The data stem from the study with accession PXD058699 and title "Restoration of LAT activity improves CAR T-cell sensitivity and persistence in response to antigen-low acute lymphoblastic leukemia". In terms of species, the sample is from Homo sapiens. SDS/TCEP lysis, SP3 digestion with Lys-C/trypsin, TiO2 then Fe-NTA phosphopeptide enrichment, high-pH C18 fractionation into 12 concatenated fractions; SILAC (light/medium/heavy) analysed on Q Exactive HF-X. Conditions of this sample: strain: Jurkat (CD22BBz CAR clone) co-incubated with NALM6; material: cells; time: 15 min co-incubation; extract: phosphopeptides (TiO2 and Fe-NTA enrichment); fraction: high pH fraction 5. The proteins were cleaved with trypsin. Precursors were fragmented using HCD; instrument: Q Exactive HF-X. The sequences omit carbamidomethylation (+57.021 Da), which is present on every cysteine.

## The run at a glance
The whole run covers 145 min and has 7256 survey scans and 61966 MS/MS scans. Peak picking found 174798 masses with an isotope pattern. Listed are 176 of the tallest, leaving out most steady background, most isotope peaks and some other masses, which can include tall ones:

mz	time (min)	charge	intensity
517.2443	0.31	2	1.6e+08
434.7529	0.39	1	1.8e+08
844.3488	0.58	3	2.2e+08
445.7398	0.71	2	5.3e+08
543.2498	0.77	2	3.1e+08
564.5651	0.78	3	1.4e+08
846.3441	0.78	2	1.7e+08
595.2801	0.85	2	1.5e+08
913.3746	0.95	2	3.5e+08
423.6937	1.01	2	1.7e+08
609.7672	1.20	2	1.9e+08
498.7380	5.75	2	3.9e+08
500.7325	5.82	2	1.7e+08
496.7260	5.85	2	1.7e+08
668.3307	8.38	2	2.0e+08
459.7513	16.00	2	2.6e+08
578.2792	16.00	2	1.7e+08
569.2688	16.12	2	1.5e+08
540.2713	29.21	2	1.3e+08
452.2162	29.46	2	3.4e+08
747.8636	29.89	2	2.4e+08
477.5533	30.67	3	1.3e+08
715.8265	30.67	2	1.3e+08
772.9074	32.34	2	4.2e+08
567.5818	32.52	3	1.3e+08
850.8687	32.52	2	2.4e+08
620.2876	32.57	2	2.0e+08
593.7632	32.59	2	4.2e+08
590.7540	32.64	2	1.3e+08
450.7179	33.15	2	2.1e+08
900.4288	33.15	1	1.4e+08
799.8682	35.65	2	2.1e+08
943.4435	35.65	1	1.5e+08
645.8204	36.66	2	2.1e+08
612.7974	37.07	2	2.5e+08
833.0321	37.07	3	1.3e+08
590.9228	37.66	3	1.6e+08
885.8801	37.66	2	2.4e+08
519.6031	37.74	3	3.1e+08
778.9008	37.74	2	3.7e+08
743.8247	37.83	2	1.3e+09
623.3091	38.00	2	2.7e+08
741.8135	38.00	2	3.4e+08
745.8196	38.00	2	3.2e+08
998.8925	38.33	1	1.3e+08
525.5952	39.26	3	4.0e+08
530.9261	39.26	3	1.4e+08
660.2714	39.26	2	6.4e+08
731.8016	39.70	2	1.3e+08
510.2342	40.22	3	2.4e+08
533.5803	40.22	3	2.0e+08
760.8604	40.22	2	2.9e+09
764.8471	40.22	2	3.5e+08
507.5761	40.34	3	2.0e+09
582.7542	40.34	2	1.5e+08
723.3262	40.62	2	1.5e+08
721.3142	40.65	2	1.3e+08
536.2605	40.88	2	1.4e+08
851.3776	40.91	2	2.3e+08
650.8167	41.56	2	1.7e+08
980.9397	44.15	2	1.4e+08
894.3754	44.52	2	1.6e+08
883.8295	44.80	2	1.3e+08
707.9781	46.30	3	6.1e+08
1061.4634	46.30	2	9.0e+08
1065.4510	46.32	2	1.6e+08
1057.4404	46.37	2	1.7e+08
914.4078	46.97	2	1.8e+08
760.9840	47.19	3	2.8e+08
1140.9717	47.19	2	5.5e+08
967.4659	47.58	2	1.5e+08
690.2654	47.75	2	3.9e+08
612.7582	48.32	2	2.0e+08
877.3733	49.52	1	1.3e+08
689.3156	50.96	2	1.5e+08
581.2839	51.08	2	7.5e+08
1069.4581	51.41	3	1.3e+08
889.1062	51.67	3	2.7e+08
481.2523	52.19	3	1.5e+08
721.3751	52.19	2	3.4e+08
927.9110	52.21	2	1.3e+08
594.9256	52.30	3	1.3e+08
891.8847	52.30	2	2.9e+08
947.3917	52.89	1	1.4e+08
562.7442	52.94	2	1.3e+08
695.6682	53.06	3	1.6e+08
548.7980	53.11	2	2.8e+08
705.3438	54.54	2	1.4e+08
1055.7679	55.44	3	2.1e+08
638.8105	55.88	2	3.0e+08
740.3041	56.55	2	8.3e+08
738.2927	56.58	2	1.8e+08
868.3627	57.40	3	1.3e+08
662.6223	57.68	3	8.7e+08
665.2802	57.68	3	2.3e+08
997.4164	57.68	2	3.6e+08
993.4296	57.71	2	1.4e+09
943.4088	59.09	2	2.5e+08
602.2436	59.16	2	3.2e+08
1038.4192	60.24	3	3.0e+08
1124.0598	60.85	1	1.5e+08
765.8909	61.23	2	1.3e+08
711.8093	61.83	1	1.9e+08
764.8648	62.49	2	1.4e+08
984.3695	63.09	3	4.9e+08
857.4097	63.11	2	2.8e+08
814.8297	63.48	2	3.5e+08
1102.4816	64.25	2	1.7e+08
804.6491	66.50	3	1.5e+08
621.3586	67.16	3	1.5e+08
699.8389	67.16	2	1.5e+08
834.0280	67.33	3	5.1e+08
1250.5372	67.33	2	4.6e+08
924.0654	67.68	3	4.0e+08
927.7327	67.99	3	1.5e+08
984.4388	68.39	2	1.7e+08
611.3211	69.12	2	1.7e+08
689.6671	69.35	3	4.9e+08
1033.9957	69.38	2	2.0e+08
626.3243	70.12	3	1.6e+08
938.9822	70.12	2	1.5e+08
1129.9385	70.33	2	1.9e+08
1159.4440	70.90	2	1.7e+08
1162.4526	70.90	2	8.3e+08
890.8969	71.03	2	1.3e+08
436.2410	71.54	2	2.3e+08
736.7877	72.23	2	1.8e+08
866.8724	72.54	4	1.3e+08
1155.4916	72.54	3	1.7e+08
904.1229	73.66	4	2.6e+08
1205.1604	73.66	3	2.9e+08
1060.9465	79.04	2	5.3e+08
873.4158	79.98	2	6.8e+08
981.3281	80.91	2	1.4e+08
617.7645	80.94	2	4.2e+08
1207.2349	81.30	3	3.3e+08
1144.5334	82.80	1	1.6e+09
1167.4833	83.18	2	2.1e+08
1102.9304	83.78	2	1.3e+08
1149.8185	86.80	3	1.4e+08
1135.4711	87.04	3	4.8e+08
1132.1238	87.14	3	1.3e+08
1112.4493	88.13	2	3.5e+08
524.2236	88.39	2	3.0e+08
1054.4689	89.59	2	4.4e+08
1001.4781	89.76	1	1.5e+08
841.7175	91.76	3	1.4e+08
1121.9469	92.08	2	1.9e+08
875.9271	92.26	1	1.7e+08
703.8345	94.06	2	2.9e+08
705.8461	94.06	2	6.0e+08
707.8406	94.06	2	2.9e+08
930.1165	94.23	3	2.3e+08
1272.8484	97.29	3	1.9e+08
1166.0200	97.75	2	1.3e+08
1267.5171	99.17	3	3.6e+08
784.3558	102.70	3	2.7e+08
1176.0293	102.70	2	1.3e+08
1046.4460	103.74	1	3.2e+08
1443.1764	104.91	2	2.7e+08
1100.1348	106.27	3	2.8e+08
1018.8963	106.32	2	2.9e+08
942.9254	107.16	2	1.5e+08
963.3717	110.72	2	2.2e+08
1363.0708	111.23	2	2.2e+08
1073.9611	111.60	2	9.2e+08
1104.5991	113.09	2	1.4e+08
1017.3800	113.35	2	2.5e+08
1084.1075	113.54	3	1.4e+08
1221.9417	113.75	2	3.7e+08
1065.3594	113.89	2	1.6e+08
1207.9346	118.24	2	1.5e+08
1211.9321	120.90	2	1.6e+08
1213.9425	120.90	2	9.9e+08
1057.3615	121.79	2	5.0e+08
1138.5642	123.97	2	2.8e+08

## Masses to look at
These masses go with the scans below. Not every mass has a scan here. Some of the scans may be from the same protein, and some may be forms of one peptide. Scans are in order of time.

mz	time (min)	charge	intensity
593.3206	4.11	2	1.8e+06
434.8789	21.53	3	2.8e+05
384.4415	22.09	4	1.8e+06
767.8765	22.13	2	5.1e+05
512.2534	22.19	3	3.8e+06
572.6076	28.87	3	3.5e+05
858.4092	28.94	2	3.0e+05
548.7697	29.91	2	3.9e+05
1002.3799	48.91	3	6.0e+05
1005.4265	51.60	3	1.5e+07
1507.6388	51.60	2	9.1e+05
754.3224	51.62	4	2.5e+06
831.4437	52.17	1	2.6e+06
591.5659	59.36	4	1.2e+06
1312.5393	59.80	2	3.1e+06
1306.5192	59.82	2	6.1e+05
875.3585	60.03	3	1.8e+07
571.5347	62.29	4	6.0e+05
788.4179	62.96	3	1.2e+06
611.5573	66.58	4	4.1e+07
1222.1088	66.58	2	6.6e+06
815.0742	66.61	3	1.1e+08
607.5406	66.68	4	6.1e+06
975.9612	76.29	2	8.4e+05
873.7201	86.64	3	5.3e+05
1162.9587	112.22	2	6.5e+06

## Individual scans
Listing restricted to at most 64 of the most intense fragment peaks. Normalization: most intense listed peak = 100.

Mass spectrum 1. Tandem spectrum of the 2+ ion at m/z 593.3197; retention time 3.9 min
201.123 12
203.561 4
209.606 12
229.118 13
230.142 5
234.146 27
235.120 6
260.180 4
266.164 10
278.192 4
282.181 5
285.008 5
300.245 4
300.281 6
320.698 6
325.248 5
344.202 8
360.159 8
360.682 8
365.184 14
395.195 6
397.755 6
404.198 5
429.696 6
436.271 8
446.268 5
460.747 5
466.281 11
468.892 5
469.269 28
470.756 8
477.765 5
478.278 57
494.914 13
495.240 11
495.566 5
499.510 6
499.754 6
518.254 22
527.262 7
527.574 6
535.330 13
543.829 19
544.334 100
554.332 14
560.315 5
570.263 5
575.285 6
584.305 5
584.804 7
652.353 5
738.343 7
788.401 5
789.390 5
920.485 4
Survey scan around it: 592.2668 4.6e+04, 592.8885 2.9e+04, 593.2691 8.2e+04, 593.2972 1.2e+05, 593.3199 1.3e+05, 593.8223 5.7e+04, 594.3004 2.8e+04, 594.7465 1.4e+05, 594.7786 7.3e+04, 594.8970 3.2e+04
Ion assignments:
parent-98^2	544.334
b8-98^2	469.269
b8^2	518.254
y4	466.281
y2	266.164
b5^2	360.682
parent-17^2	584.804
b6-18^2	395.195
b6^2	404.198
b2	325.248
parent-18^2	584.305
b6-18	789.390
b7^2	460.747
b7	920.485
Best candidate: R[Label:13C(6)]R[Label:13C(6)]S[Phospho]LDSIDK[Label:2H(4)] (prob. 45%); else R[Label:13C(6)]R[Label:13C(6)]S[Phospho]LDSLDK[Label:2H(4)] (prob. 45%)
Leucine and isoleucine cannot be told apart here.
Protein: Protein furry homolog-like (FRYL, O94915) (or a close relative)

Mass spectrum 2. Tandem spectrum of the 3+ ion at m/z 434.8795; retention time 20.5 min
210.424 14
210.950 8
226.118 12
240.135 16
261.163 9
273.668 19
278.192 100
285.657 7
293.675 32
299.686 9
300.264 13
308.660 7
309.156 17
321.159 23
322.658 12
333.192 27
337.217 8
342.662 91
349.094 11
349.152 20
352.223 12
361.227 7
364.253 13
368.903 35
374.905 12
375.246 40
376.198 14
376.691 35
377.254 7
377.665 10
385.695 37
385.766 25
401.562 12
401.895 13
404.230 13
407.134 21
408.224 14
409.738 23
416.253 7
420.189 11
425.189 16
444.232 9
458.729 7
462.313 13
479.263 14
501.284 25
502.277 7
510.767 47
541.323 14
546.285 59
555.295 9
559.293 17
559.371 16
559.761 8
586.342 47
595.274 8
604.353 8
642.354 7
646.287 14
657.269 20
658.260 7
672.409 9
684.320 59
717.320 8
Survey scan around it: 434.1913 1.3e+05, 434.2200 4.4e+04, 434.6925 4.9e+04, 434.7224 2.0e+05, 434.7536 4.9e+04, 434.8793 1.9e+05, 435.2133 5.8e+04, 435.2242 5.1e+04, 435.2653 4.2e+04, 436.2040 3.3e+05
Ion assignments:
y2	278.192
y10-98^2	546.285
y9-98^2	510.767
y3	375.246
y7-98^2	409.738
y5-98	541.323
y6-98^2	352.223
y2-17	261.163
y10^2	595.274
y9^2	559.761
y7^2	458.729
Best candidate: LASDDR[Label:13C(6)]PS[Phospho]PPR[Label:13C(6)] (prob. 99%)
Protein: RNA-binding protein 10 (RBM10, P98175)

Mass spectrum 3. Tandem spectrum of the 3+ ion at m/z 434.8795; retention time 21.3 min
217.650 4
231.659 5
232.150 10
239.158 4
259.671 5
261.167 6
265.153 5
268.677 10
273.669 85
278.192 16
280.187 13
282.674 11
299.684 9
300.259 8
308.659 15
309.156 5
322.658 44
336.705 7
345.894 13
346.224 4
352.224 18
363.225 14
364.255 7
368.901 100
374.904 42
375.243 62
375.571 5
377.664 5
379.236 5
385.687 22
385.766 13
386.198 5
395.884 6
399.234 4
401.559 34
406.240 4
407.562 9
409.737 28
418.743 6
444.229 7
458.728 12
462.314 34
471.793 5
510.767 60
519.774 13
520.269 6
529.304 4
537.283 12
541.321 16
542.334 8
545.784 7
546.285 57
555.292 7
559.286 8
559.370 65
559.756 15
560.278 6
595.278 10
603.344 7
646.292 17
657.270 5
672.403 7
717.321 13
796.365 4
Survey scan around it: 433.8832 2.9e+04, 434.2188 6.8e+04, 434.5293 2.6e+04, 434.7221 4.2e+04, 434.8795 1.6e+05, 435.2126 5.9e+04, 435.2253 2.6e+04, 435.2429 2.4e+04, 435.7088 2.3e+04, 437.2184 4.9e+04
The same precursor as scan 2. Recurring here: that scan's y2, y3, y7^2, y9^2 and y10^2.
Ion assignments:
y3	375.243
y9-98^2	510.767
y10-98^2	546.285
y7-98^2	409.737
y6-98^2	352.224
y2	278.192
y5-98	541.321
y9^2	559.756
y7^2	458.728
y10^2	595.278
y2-17	261.167
Best candidate: LASDDR[Label:13C(6)]PS[Phospho]PPR[Label:13C(6)] (prob. 99%)
Protein: RNA-binding protein 10 (RBM10, P98175)

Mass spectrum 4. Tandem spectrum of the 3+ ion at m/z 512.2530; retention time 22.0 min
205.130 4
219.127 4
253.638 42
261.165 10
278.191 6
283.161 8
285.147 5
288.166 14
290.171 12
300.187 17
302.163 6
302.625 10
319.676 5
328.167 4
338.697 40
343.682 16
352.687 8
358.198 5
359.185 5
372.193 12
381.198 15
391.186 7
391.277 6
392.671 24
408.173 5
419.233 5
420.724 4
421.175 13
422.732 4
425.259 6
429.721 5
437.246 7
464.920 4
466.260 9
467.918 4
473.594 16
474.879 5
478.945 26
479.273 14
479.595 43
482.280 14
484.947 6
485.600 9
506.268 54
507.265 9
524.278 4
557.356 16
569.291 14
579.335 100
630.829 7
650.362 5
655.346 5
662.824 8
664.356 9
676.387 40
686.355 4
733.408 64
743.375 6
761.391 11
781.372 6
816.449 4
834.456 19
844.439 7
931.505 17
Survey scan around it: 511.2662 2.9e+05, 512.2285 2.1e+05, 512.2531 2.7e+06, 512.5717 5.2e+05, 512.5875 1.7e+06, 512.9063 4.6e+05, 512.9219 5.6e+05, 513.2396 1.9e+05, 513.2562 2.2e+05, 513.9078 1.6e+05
Ion assignments:
y5	579.335
y7	733.408
b4-98	506.268
parent-98^3	479.595
b4-98^2	253.638
y6	676.387
y6^2	338.697
b6-18^2	392.671
y8	834.456
b2	300.187
y9	931.505
b7-98^2	381.198
y4	482.280
y11-98^2	569.291
y5^2	290.171
b7-98	761.391
y2-17	261.165
b4^2	302.625
y9^2	466.260
b2-17	283.161
b6-98^2	352.687
b3	437.246
y2	278.191
b5-98^2	302.163
y3	425.259
y12-98^2	650.362
b8-98^2	429.721
b3-18	419.233
b3^2	219.127
y8-18	816.449
Best candidate: HR[Label:13C(6)]HS[Phospho]PTGPPGFPR[Label:13C(6)] (prob. 99%)
Protein: RNA-binding protein 10 (RBM10, P98175)

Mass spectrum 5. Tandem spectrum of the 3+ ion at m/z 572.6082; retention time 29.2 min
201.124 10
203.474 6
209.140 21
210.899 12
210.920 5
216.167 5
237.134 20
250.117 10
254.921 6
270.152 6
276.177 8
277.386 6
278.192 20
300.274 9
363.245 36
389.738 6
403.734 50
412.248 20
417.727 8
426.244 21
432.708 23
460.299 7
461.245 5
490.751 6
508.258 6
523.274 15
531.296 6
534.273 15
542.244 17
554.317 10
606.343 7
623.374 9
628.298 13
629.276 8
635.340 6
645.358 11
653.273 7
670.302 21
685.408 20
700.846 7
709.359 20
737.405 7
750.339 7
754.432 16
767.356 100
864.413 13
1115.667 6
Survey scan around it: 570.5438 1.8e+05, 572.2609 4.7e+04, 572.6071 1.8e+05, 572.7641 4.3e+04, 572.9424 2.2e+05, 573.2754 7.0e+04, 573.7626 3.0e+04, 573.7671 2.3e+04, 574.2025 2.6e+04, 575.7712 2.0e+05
Ion assignments:
y6	767.356
b3	363.245
y7^2	432.708
b8-98^2	426.244
y5	670.302
b6	685.408
y12-98^2	709.359
y4	542.244
b7-98	754.432
y7	864.413
y11-98^2	628.298
b2	201.124
y5-17	653.273
b4	460.299
Best candidate: SIR[Label:13C(6)]PPQS[Phospho]PPQNCSR[Label:13C(6)] (prob. 99%)
Protein: Ras-related protein Rab-40C (RAB40C, Q96S21)

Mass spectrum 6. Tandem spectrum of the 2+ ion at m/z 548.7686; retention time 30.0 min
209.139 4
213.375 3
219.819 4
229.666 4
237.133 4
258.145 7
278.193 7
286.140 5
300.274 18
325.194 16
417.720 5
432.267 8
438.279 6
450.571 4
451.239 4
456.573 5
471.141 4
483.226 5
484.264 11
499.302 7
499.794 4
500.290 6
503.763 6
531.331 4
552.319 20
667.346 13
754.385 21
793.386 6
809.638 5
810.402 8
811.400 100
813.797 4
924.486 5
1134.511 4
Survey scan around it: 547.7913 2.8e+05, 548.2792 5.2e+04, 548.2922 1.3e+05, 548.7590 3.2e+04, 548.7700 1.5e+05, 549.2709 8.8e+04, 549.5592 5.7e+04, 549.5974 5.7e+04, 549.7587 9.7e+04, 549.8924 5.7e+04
Ion assignments:
y8	811.400
y7	754.385
y5	552.319
y3	325.194
y6	667.346
a3	258.145
y8-18	793.386
y4	438.279
b3	286.140
y9	924.486
Best candidate: DGLGSDNIGSR[Label:13C(6)] (prob. 99%)
Protein: RNA-binding protein 10 (RBM10, P98175)

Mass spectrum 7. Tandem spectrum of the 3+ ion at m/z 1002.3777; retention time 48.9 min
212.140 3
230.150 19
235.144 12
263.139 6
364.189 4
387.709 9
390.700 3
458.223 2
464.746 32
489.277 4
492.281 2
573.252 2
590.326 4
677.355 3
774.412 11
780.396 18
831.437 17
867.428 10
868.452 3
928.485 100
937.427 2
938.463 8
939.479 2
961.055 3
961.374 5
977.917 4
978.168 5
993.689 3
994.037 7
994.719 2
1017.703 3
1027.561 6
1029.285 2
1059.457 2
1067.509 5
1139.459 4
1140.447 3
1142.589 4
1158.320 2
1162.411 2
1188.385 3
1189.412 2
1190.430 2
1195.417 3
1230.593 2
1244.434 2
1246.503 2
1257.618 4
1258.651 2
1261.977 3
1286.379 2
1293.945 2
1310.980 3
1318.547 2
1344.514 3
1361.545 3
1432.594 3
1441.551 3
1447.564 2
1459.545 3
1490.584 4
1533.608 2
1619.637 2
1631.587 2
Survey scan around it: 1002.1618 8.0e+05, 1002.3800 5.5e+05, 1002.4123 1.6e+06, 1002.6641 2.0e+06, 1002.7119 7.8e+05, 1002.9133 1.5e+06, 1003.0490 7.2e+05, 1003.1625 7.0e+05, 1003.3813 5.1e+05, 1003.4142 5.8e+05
Ion assignments:
y7	780.396
y8	867.428
y9	938.463
y10	1067.509
y7^2	390.700
b10	1286.379
y23-18^2	1246.503
b8	1029.285
b9	1158.320
Best candidate: HDY[Phospho]DDSSEEQSAEDSYEASPGSETQR[Label:13C(6)] (prob. 65%); else HDYDDS[Phospho]SEEQSAEDSYEASPGSETQR[Label:13C(6)] (prob. 15%); else HDYDDSS[Phospho]EEQSAEDSYEASPGSETQR[Label:13C(6)] (prob. 10%)
Localization is not certain.
Protein: RNA-binding protein 10 (RBM10, P98175)

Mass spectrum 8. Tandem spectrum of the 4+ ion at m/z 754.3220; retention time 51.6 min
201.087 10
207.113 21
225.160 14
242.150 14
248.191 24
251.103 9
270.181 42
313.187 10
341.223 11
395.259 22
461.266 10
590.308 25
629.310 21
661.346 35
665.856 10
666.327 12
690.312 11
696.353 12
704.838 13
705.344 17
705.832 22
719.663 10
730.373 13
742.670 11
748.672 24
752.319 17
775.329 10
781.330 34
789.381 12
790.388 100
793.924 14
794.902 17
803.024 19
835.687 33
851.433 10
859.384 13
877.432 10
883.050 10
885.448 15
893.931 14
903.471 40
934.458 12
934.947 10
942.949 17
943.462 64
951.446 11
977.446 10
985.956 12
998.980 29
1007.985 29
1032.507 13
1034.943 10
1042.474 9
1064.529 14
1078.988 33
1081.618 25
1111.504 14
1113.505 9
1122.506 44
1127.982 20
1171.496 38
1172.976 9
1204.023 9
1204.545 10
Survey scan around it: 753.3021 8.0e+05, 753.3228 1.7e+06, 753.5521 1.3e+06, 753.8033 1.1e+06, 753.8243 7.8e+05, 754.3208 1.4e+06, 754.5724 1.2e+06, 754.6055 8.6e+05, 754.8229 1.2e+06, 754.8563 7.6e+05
Ion assignments:
b3	270.181
y20-98^2	1171.496
y19-98^2	1127.982
y13^2	794.902
y15-98^2	893.931
y12^2	730.373
b4	341.223
y16-98^2	951.446
y17-98^2	1034.943
y11^2	665.856
Best candidate: GLVAAYSGES[Phospho]DS[Phospho]EEEQER[Label:13C(6)]GGPER[Label:13C(6)]EEK[Label:2H(4)] (prob. 85%)
Protein: RNA-binding protein 10 (RBM10, P98175)

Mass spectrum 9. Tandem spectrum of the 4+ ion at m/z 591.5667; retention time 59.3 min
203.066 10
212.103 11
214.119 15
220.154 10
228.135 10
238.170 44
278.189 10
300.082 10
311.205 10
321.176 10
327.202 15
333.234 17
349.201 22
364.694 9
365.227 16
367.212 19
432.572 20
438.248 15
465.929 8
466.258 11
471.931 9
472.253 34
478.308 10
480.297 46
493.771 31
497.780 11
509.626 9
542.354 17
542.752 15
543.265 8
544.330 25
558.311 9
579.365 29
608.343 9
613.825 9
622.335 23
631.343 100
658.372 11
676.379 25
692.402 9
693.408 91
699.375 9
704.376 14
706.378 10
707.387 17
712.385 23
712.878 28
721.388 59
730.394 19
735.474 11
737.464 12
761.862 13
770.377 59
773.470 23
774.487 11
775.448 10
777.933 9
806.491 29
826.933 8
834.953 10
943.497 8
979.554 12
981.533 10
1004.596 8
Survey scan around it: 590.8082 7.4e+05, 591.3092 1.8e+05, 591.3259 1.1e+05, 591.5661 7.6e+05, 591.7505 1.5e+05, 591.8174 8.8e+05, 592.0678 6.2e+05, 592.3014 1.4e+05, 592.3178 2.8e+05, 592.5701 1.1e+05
Ion assignments:
b12-98^2	631.343
y6	693.408
b14-18^2	770.377
y4	480.297
y2	238.170
y7	806.491
y5	579.365
y6-17	676.379
b5	544.330
y3-18	349.201
y3	367.212
b14-98^2	730.394
b3	333.234
int. INV	327.202
int. NV	214.119
b6	658.372
b9^2	497.780
int. PN	212.103
int. IN	228.135
b6-17^2	321.176
b7-17^2	364.694
y9	1004.596
Best candidate: GR[Label:13C(6)]LPNNSSR[Label:13C(6)]PST[Phospho]PTINVLESK[Label:2H(4)] (prob. 50%); else GR[Label:13C(6)]LPNNSSR[Label:13C(6)]PS[Phospho]TPTINVLESK[Label:2H(4)] (prob. 30%); else GR[Label:13C(6)]LPNNSS[Phospho]R[Label:13C(6)]PSTPTINVLESK[Label:2H(4)] (prob. 5%); else GR[Label:13C(6)]LPNNS[Phospho]SR[Label:13C(6)]PSTPTINVLESK[Label:2H(4)] (prob. 5%)
Localization is not certain.
Protein: Histone-lysine N-methyltransferase EZH2 (EZH2, Q15910)

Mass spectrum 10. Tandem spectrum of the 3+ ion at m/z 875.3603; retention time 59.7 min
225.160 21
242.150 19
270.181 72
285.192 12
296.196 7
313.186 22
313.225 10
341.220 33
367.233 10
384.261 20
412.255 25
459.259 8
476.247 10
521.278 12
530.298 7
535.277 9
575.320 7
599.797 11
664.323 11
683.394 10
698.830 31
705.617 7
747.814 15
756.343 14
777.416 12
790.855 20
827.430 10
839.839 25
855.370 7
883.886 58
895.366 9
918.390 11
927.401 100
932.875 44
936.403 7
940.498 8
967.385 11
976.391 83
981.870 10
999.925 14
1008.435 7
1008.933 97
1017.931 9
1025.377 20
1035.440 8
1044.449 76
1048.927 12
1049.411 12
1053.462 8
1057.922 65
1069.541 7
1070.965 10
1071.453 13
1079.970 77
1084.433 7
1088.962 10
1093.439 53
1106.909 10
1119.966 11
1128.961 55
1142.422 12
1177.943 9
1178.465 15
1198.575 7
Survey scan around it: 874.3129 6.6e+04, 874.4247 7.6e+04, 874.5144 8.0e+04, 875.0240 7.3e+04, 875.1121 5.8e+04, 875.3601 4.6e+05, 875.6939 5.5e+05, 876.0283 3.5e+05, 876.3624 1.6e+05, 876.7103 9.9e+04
Relative to scan 8, this peptide measures about 390.20 Da lighter. Recurring here: that scan's b3 and b4. Moved by the same mass, divided by the ion's charge: scan 8's y12^2 to 535.277 (y9^2 here), y13^2 to 599.797 (y10^2 here).
Ion assignments:
y17-98^2	976.391
b3	270.181
y18-98^2	1057.922
y20-98^2	1128.961
y19-98^2	1093.439
y16-98^2	932.875
b4	341.220
y12-98^2	698.830
y14-98^2	839.839
b5	412.255
a5	384.261
y17^2	1025.377
int. VAA	242.150
y12^2	747.814
y13-98^2	756.343
y5	521.278
y19^2	1142.422
y11^2	664.323
y10^2	599.797
y16^2	981.870
a4	313.225
y6	683.394
y18^2	1106.909
y20^2	1177.943
y9^2	535.277
y8	940.498
b6	575.320
y9	1069.541
y10	1198.575
Best candidate: GLVAAYSGES[Phospho]DS[Phospho]EEEQER[Label:13C(6)]GGPER[Label:13C(6)] (prob. 99%)
Protein: RNA-binding protein 10 (RBM10, P98175)

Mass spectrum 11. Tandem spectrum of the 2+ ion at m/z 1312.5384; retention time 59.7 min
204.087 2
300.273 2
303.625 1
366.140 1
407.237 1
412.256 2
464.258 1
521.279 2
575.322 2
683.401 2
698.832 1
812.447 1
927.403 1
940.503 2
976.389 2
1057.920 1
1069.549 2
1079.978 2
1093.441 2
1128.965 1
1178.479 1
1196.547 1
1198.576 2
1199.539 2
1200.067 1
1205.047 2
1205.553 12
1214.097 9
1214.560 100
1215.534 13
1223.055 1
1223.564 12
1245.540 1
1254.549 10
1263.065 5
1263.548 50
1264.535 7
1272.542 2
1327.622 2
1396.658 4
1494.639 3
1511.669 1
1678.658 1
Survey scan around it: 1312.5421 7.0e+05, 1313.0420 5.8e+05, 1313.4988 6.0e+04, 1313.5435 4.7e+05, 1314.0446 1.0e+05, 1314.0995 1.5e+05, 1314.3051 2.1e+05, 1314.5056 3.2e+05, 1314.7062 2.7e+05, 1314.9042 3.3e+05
The same neutral mass as scan 10, at another charge and at about the same time. A modification may sit on another residue here, which would move the fragments between the two sites. Shared peaks include scan 10's b5, b6, y5, y6, y8, y9 and y10.
Ion assignments:
parent-98^2	1263.548
y12-98	1396.658
y12	1494.639
y17-98^2	976.389
y5	521.279
y9	1069.549
y10	1198.576
y19-98^2	1093.441
y8	940.503
y6	683.401
b6	575.322
y11	1327.622
b5	412.256
y20-98^2	1128.965
y12-98^2	698.832
y3	407.237
y18-98^2	1057.920
y4	464.258
y7	812.447
y13-98	1511.669
Best candidate: GLVAAYS[Phospho]GESDS[Phospho]EEEQER[Label:13C(6)]GGPER[Label:13C(6)] (prob. 50%); else GLVAAYSGES[Phospho]DS[Phospho]EEEQER[Label:13C(6)]GGPER[Label:13C(6)] (prob. 45%)
Localization is not certain.
Protein: RNA-binding protein 10 (RBM10, P98175)

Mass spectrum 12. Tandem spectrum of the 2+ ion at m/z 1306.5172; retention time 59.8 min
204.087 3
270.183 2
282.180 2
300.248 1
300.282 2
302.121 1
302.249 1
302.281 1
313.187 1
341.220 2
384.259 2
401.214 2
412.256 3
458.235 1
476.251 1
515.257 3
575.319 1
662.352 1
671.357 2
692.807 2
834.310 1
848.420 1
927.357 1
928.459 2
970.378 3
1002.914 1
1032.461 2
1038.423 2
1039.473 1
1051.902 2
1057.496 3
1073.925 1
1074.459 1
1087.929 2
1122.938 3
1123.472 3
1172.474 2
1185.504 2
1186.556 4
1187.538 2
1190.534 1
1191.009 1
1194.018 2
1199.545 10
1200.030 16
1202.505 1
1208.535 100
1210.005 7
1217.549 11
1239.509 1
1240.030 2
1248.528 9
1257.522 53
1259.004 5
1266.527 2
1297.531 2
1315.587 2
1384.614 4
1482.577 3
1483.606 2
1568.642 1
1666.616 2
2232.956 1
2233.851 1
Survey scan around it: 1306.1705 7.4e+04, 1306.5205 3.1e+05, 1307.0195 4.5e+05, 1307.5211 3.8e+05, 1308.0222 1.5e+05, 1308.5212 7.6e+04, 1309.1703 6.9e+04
Compared with scan 10, this peptide measures about 12.04 Da lighter. Recurring here: scan 10's b3, b4, b5 and b6. Moved by the same mass: scan 10's y6 to 671.357, y8 to 928.459, y9 to 1057.496, y10 to 1186.556.
Ion assignments:
parent-98^2	1257.522
y12-98	1384.614
y10	1186.556
y12	1482.577
y5	515.257
y9	1057.496
y17-98^2	970.378
y20-98^2	1122.938
b5	412.256
y6	671.357
y8	928.459
y12-98^2	692.807
b11-98	1032.461
y14-98	1666.616
y21-98^2	1172.474
b3	270.183
y3	401.214
y18-98^2	1051.902
y11	1315.587
b4	341.220
a5	384.259
y4	458.235
b9	848.420
b6	575.319
b7	662.352
Best candidate: GLVAAYSGES[Phospho]DS[Phospho]EEEQERGGPER (prob. 98%)
Protein: RNA-binding protein 10 (RBM10, P98175)

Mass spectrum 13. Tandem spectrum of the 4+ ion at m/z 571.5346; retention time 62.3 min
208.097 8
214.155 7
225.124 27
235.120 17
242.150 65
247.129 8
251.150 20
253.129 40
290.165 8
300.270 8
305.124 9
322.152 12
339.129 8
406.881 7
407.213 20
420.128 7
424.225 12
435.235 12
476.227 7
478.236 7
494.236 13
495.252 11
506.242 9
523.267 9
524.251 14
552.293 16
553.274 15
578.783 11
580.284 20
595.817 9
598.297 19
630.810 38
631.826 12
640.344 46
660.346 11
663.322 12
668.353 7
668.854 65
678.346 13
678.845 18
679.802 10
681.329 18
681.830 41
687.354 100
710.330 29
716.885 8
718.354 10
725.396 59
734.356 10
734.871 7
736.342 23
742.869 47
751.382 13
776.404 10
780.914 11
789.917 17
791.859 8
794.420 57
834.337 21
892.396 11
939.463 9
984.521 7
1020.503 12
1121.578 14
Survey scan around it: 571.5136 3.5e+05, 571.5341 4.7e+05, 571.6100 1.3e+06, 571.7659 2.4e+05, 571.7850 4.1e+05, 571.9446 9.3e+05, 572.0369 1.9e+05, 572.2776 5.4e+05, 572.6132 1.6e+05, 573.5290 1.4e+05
Ion assignments:
y11^2	668.854
y12^2	725.396
y10^2	640.344
b7	834.337
b2	251.150
y5	681.329
y13^2	789.917
b5-98	494.236
y3	424.225
y10-17^2	631.826
y8	1020.503
y13-18^2	780.914
y11-17^2	660.346
y12-17^2	716.885
Best candidate: LHS[Phospho]SSLELGPR[Label:13C(6)]PLEQENER[Label:13C(6)] (prob. 45%); else LHSS[Phospho]SLELGPR[Label:13C(6)]PLEQENER[Label:13C(6)] (prob. 30%); else LHSSS[Phospho]LELGPR[Label:13C(6)]PLEQENER[Label:13C(6)] (prob. 25%)
Localization is not certain.
Protein: Cerebellar degeneration-related protein 2-like (CDR2L, Q86X02)

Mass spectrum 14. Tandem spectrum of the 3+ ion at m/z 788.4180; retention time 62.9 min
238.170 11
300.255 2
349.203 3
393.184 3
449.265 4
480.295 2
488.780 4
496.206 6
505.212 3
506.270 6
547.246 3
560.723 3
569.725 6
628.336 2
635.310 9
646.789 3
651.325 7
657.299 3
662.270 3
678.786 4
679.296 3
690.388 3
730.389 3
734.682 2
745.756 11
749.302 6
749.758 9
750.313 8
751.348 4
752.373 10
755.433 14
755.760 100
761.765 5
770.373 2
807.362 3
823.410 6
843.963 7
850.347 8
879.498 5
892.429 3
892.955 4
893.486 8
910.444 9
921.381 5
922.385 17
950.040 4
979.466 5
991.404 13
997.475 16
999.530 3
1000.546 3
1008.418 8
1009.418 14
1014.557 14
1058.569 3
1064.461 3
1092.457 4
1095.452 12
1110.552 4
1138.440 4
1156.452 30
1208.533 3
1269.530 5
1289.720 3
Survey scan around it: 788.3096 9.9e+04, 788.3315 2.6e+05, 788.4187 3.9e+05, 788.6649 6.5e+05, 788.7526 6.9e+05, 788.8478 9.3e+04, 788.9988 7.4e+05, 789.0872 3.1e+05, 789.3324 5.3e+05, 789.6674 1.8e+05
Ion assignments:
parent-98^3	755.760
b19-98^2	1014.557
y2	238.170
b17-98^2	893.486
b16-98^2	843.963
b18-98^2	950.040
b16^2	892.955
b9-98^2	488.780
b7-18	807.362
y3-18	349.203
b14-98^2	730.389
y12	1289.720
b14-18^2	770.373
y4	480.295
Best candidate: GR[Label:13C(6)]LPNNS[Phospho]SR[Label:13C(6)]PSTPTINVLESK[Label:2H(4)] (prob. 45%); else GR[Label:13C(6)]LPNNSS[Phospho]R[Label:13C(6)]PSTPTINVLESK[Label:2H(4)] (prob. 25%); else GR[Label:13C(6)]LPNNSSR[Label:13C(6)]PST[Phospho]PTINVLESK[Label:2H(4)] (prob. 10%)
Localization is not certain.
Protein: Histone-lysine N-methyltransferase EZH2 (EZH2, Q15910), if the peptide is right

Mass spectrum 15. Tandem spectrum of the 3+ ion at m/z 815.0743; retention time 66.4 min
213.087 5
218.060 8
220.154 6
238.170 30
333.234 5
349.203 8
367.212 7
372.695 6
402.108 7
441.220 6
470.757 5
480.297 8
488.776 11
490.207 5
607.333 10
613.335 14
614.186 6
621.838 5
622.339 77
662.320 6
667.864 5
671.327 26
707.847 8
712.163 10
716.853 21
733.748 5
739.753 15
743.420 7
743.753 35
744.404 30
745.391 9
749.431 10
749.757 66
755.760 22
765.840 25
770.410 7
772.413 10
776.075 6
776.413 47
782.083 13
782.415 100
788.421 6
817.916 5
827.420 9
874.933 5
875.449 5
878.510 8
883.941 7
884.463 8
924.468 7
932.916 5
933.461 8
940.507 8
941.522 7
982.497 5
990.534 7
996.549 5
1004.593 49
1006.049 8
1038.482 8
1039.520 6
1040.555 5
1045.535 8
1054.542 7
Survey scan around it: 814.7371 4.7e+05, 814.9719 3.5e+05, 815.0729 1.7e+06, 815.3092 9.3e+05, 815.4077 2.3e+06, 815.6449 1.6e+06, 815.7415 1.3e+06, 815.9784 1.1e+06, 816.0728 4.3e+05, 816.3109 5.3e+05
Ion assignments:
parent-98^3	782.415
y9	1004.593
y2	238.170
b12-98^2	671.327
b9-98^2	488.776
y3-18	349.203
y4	480.297
b16-98^2	883.941
y3	367.212
b19-98^2	1054.542
b3	333.234
Best candidate: GR[Label:13C(6)]LPNNSS[Phospho]R[Label:13C(6)]PST[Phospho]PTINVLESK[Label:2H(4)] (prob. 30%); else GR[Label:13C(6)]LPNNS[Phospho]SR[Label:13C(6)]PST[Phospho]PTINVLESK[Label:2H(4)] (prob. 25%); else GR[Label:13C(6)]LPNNSS[Phospho]R[Label:13C(6)]PS[Phospho]TPTINVLESK[Label:2H(4)] (prob. 15%); else GR[Label:13C(6)]LPNNS[Phospho]SR[Label:13C(6)]PS[Phospho]TPTINVLESK[Label:2H(4)] (prob. 15%)
Localization is not certain.
Protein: Histone-lysine N-methyltransferase EZH2 (EZH2, Q15910)

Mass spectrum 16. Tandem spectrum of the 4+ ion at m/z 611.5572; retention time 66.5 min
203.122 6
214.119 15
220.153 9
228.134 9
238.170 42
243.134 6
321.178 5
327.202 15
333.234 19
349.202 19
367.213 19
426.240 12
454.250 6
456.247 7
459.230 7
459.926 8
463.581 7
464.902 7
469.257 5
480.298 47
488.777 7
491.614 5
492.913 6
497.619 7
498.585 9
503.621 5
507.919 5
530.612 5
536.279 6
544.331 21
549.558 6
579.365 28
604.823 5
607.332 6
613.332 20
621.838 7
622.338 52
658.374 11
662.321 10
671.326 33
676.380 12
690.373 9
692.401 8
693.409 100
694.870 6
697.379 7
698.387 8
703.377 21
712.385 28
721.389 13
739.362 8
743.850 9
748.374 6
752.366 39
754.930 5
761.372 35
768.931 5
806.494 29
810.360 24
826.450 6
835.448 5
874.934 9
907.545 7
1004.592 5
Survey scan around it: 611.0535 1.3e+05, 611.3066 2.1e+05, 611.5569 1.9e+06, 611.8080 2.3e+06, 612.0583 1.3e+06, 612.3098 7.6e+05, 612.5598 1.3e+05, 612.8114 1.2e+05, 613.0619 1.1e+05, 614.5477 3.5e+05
Ion assignments:
y6	693.409
y4	480.298
y2	238.170
b12-98^2	671.326
y7	806.494
y5	579.365
b14-18^2	810.360
b5	544.331
b3	333.234
y3	367.213
y3-18	349.202
int. INV	327.202
int. NV	214.119
y6-17	676.380
b6	658.374
b2	220.153
int. IN	228.134
b9-98^2	488.777
y8	907.545
int. NVLE	456.247
b2-17	203.122
int. LE	243.134
b6-17^2	321.178
y9	1004.592
Best candidate: GR[Label:13C(6)]LPNNSS[Phospho]R[Label:13C(6)]PST[Phospho]PTINVLESK[Label:2H(4)] (prob. 25%); else GR[Label:13C(6)]LPNNS[Phospho]SR[Label:13C(6)]PST[Phospho]PTINVLESK[Label:2H(4)] (prob. 25%); else GR[Label:13C(6)]LPNNSS[Phospho]R[Label:13C(6)]PS[Phospho]TPTINVLESK[Label:2H(4)] (prob. 20%); else GR[Label:13C(6)]LPNNS[Phospho]SR[Label:13C(6)]PS[Phospho]TPTINVLESK[Label:2H(4)] (prob. 20%)
Localization is not certain.
Protein: Histone-lysine N-methyltransferase EZH2 (EZH2, Q15910)

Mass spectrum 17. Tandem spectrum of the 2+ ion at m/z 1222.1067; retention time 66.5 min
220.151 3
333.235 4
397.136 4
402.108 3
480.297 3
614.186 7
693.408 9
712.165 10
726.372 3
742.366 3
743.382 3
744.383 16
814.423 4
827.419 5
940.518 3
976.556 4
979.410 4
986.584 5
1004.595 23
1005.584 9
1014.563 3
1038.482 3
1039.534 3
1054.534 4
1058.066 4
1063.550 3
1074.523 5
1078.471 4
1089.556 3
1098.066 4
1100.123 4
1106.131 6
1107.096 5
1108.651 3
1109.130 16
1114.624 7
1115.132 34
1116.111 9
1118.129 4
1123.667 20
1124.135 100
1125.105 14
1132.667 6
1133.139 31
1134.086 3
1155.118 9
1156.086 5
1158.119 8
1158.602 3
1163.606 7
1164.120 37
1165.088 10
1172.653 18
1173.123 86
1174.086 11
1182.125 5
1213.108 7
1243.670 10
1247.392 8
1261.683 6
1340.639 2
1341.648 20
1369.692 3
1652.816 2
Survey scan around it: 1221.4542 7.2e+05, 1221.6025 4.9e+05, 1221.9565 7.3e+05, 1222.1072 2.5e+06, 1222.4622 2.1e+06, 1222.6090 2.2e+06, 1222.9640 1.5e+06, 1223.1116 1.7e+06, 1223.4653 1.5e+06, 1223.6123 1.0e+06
Ion assignments:
parent-98^2	1173.123
y9	1004.595
b12-98	1341.648
y6	693.408
parent-18^2	1213.108
y9-18	986.584
b9	1074.523
b3	333.235
b9-98	976.556
b8-98	814.423
b19-98^2	1054.534
y12	1369.692
y19-98^2	1063.550
b2	220.151
y4	480.297
Best candidate: GR[Label:13C(6)]LPNNSS[Phospho]R[Label:13C(6)]PST[Phospho]PTINVLESK[Label:2H(4)] (prob. 45%); else GR[Label:13C(6)]LPNNS[Phospho]SR[Label:13C(6)]PST[Phospho]PTINVLESK[Label:2H(4)] (prob. 30%); else GR[Label:13C(6)]LPNNSS[Phospho]R[Label:13C(6)]PS[Phospho]TPTINVLESK[Label:2H(4)] (prob. 5%)
Localization is not certain.
Protein: Histone-lysine N-methyltransferase EZH2 (EZH2, Q15910)

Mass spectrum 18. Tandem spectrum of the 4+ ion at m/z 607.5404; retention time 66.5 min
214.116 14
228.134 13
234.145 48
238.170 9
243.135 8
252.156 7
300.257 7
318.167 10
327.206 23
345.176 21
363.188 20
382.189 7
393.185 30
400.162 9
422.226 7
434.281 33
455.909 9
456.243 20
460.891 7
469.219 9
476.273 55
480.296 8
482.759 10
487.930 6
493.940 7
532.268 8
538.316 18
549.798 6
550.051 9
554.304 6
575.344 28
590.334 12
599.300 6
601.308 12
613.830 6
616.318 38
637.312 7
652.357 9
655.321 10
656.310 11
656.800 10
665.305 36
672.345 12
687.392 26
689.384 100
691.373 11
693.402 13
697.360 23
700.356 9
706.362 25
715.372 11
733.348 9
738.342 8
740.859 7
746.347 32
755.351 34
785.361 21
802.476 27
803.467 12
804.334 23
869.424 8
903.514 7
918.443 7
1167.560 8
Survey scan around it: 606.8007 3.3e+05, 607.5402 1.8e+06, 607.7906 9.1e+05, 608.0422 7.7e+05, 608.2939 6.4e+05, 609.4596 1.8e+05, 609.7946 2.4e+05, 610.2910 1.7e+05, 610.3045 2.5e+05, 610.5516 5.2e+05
Ion assignments:
y6	689.384
y4	476.273
y2	234.145
b12-98^2	665.305
y5	575.344
y7	802.476
int. INV	327.206
b14-18^2	804.334
y3-18	345.176
y3	363.188
int. NVLE	456.243
b5	538.316
int. IN	228.134
y6-17	672.345
b9-98^2	482.759
b6-17^2	318.167
b6	652.357
int. LE	243.135
y8	903.514
Best candidate: GRLPNNSS[Phospho]RPST[Phospho]PTINVLESK (prob. 25%); else GRLPNNSS[Phospho]RPS[Phospho]TPTINVLESK (prob. 25%); else GRLPNNS[Phospho]SRPS[Phospho]TPTINVLESK (prob. 25%); else GRLPNNS[Phospho]SRPST[Phospho]PTINVLESK (prob. 20%)
Localization is not certain.
Protein: Histone-lysine N-methyltransferase EZH2 (EZH2, Q15910)

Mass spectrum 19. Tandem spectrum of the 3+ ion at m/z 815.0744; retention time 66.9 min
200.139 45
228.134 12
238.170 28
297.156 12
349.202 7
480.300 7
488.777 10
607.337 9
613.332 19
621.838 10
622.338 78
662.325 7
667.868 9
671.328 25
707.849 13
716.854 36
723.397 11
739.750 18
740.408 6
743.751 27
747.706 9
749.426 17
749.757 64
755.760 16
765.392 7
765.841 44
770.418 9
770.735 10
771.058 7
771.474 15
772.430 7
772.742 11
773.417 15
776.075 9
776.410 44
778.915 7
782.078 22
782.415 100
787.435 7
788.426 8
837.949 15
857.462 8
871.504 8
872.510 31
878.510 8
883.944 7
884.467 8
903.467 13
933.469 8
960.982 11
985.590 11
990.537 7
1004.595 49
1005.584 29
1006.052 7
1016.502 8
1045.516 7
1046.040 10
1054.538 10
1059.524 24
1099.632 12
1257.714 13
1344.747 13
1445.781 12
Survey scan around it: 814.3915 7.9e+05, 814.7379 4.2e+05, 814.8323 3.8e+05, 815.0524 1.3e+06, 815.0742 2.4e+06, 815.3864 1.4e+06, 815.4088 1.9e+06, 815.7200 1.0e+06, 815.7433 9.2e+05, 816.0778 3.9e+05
Ion assignments:
parent-98^3	782.415
y9	1004.595
y2	238.170
b12-98^2	671.328
b19-98^2	1054.538
b9-98^2	488.777
b17-98^2	933.469
y3-18	349.202
b16-98^2	883.944
y4	480.300
Best candidate: GR[Label:13C(6)]LPNNSS[Phospho]R[Label:13C(6)]PST[Phospho]PTINVLESK[Label:2H(4)] (prob. 30%); else GR[Label:13C(6)]LPNNS[Phospho]SR[Label:13C(6)]PST[Phospho]PTINVLESK[Label:2H(4)] (prob. 25%); else GR[Label:13C(6)]LPNNSS[Phospho]R[Label:13C(6)]PS[Phospho]TPTINVLESK[Label:2H(4)] (prob. 15%); else GR[Label:13C(6)]LPNNS[Phospho]SR[Label:13C(6)]PS[Phospho]TPTINVLESK[Label:2H(4)] (prob. 10%)
Localization is not certain.
Protein: Histone-lysine N-methyltransferase EZH2 (EZH2, Q15910)

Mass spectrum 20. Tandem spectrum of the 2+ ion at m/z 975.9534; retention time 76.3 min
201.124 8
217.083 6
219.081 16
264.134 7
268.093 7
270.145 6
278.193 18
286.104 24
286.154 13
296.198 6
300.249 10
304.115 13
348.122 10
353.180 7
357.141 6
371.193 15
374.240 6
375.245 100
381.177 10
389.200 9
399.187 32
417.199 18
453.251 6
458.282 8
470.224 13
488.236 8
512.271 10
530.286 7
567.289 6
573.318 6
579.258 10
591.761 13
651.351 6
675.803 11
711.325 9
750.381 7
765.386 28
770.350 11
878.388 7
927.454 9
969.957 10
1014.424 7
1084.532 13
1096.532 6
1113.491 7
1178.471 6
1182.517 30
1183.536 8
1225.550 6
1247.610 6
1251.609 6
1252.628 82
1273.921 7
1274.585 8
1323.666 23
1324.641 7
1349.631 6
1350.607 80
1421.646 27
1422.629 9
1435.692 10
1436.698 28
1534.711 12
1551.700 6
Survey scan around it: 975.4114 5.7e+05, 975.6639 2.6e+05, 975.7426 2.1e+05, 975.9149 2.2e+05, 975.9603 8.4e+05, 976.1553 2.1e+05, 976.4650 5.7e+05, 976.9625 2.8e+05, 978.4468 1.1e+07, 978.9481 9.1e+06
Ion assignments:
y3	375.245
y12-98	1252.628
y12	1350.607
b4-18	399.187
y10	1182.517
y13	1421.646
b3-18	286.104
y13-98	1323.666
y2	278.193
b4	417.199
b3	304.115
y10^2	591.761
y10-98	1084.532
y6	770.350
y12^2	675.803
b5-18	512.271
y13^2	711.325
y4-98	458.282
int. SI	201.124
b5	530.286
y8	1014.424
b2	217.083
Best candidate: ESSIIAPAPAEDVDT[Phospho]PPR[Label:13C(6)] (prob. 90%)
Protein: Histone-lysine N-methyltransferase EZH2 (EZH2, Q15910)

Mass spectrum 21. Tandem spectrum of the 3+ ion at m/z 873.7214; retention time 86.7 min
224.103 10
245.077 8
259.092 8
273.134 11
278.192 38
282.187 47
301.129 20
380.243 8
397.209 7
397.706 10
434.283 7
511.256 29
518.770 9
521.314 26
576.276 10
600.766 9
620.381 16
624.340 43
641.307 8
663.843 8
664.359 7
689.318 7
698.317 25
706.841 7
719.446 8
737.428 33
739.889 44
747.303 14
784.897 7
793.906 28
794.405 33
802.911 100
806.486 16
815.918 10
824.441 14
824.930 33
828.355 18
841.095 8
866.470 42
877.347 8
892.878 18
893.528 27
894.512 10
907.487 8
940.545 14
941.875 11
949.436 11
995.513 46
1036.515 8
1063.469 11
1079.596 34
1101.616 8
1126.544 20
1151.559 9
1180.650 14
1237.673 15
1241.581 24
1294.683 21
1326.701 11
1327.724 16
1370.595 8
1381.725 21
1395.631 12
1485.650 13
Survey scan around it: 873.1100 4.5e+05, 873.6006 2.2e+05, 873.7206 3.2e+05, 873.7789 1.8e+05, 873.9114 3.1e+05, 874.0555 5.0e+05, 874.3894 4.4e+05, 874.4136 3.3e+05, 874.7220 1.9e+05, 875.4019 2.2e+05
Ion assignments:
y2	282.187
y8	995.513
y5	624.340
y7	866.470
b7-98	794.405
y6	737.428
y4	511.256
b12-98^2	698.317
y10	1241.581
y9	1126.544
b15-98^2	892.878
b14-98^2	828.355
b12^2	747.303
y12	1485.650
b12-98	1395.631
b16-98^2	949.436
b15^2	941.875
b10-98^2	576.276
b7-98^2	397.706
b10-98	1151.559
b9-98^2	518.770
b9-98	1036.515
b8-98	907.487
b14^2	877.347
int. ED	245.077
int. EE	259.092
y3	397.209
Best candidate: K[Label:2H(4)]R[Label:13C(6)]EEGS[Phospho]DIEDEDMEELLNDTR[Label:13C(6)] (prob. 99%)
Protein: ATP-dependent RNA helicase DDX55 (DDX55, Q8NHQ9)

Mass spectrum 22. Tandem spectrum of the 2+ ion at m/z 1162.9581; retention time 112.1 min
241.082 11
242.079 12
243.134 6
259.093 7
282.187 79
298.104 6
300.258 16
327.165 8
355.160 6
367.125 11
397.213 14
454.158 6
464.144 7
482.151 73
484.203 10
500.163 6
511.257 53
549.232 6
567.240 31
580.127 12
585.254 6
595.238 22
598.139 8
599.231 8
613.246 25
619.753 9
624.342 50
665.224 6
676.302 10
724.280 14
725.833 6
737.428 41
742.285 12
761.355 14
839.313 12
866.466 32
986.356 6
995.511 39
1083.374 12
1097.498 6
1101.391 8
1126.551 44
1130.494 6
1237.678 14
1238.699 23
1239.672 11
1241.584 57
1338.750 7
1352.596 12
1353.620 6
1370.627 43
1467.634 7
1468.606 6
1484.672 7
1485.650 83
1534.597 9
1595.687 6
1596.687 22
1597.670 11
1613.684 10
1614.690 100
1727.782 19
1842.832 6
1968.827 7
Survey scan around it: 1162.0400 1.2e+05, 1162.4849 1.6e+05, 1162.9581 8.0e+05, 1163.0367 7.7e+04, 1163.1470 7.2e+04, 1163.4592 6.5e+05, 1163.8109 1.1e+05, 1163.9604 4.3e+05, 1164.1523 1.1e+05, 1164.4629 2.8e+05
Against scan 21, the neutral mass is about 294.24 Da lighter. Recurring here: scan 21's y4, y5, y6, y7, y8, y9, y10 and y12.
Ion assignments:
y13	1614.690
y12	1485.650
y2	282.187
y10	1241.584
y4	511.257
y5	624.342
y9	1126.551
y11	1370.627
y6	737.428
y8	995.511
y7	866.466
b6-98	613.246
y13-18	1596.687
y14	1727.782
y3	397.213
b5-18	580.127
y11-18	1352.596
b7-98	742.285
b2-18	241.082
y13-17	1597.670
b10-98	1101.391
b5	598.139
y12-18	1467.634
b2	259.093
y17-98	1968.827
y12-17	1468.606
b9-98	986.356
b5-98	500.163
b3-18	298.104
int. IE	243.134
Best candidate: EEGS[Phospho]DIEDEDMEELLNDTR[Label:13C(6)] (prob. 99%)
Protein: ATP-dependent RNA helicase DDX55 (DDX55, Q8NHQ9)

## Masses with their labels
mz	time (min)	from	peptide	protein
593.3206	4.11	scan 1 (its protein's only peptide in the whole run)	R[Label:13C(6)]R[Label:13C(6)]S[Phospho]LDSIDK[Label:2H(4)] (I or L uncertain)	FRYL (or a close relative) (rests on one peptide)
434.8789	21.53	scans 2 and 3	LASDDR[Label:13C(6)]PS[Phospho]PPR[Label:13C(6)]	RBM10
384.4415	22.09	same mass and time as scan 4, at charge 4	HR[Label:13C(6)]HS[Phospho]PTGPPGFPR[Label:13C(6)]	RBM10
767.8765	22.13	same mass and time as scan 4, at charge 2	HR[Label:13C(6)]HS[Phospho]PTGPPGFPR[Label:13C(6)]	RBM10
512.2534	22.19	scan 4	HR[Label:13C(6)]HS[Phospho]PTGPPGFPR[Label:13C(6)]	RBM10
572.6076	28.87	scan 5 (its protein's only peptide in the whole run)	SIR[Label:13C(6)]PPQS[Phospho]PPQNCSR[Label:13C(6)]	RAB40C (rests on one peptide)
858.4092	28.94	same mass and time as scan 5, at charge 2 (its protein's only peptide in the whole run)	SIR[Label:13C(6)]PPQS[Phospho]PPQNCSR[Label:13C(6)]	RAB40C (rests on one peptide)
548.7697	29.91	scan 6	DGLGSDNIGSR[Label:13C(6)]	RBM10
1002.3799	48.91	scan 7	HDY[Phospho]DDSSEEQSAEDSYEASPGSETQR[Label:13C(6)] (site uncertain)	RBM10
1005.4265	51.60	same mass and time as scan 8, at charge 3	GLVAAYSGES[Phospho]DS[Phospho]EEEQER[Label:13C(6)]GGPER[Label:13C(6)]EEK[Label:2H(4)]	RBM10
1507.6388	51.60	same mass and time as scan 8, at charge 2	GLVAAYSGES[Phospho]DS[Phospho]EEEQER[Label:13C(6)]GGPER[Label:13C(6)]EEK[Label:2H(4)]	RBM10
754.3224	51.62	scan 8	GLVAAYSGES[Phospho]DS[Phospho]EEEQER[Label:13C(6)]GGPER[Label:13C(6)]EEK[Label:2H(4)]	RBM10
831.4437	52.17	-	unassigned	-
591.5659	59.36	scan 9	GR[Label:13C(6)]LPNNSSR[Label:13C(6)]PST[Phospho]PTINVLESK[Label:2H(4)] (site uncertain)	EZH2
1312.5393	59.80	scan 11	GLVAAYS[Phospho]GESDS[Phospho]EEEQER[Label:13C(6)]GGPER[Label:13C(6)] (site uncertain)	RBM10
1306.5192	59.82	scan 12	GLVAAYSGES[Phospho]DS[Phospho]EEEQERGGPER	RBM10
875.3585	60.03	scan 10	GLVAAYSGES[Phospho]DS[Phospho]EEEQER[Label:13C(6)]GGPER[Label:13C(6)]	RBM10
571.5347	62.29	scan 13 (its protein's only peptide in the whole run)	LHS[Phospho]SSLELGPR[Label:13C(6)]PLEQENER[Label:13C(6)] (site uncertain)	CDR2L (rests on one peptide)
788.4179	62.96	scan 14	GR[Label:13C(6)]LPNNS[Phospho]SR[Label:13C(6)]PSTPTINVLESK[Label:2H(4)] (only a guess)	EZH2, if the peptide is right
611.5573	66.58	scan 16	GR[Label:13C(6)]LPNNSS[Phospho]R[Label:13C(6)]PST[Phospho]PTINVLESK[Label:2H(4)] (site uncertain)	EZH2
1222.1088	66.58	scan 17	GR[Label:13C(6)]LPNNSS[Phospho]R[Label:13C(6)]PST[Phospho]PTINVLESK[Label:2H(4)] (site uncertain)	EZH2
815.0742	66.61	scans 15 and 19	GR[Label:13C(6)]LPNNSS[Phospho]R[Label:13C(6)]PST[Phospho]PTINVLESK[Label:2H(4)] (site uncertain)	EZH2
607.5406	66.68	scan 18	GRLPNNSS[Phospho]RPST[Phospho]PTINVLESK (site uncertain)	EZH2
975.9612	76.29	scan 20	ESSIIAPAPAEDVDT[Phospho]PPR[Label:13C(6)]	EZH2
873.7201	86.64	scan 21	K[Label:2H(4)]R[Label:13C(6)]EEGS[Phospho]DIEDEDMEELLNDTR[Label:13C(6)]	DDX55
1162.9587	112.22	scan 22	EEGS[Phospho]DIEDEDMEELLNDTR[Label:13C(6)]	DDX55

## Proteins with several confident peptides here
- Scans 2, 3, 4, 6, 7, 8, 10, 11 and 12: 6 peptides of RNA-binding protein 10 (RBM10, P98175). These scans cover residues 55-80, 86-98, 716-752 and 854-864 of its 930 residues.
- Scans 9, 15, 16, 17, 18, 19 and 20: 2 peptides of Histone-lysine N-methyltransferase EZH2 (EZH2, Q15910). These scans cover residues 356-376 and 473-490 of its 746 residues. Scan 14 may belong here too.
- Scans 21 and 22: 2 peptides of ATP-dependent RNA helicase DDX55 (DDX55, Q8NHQ9). These scans cover residues 539-559 of its 600 residues.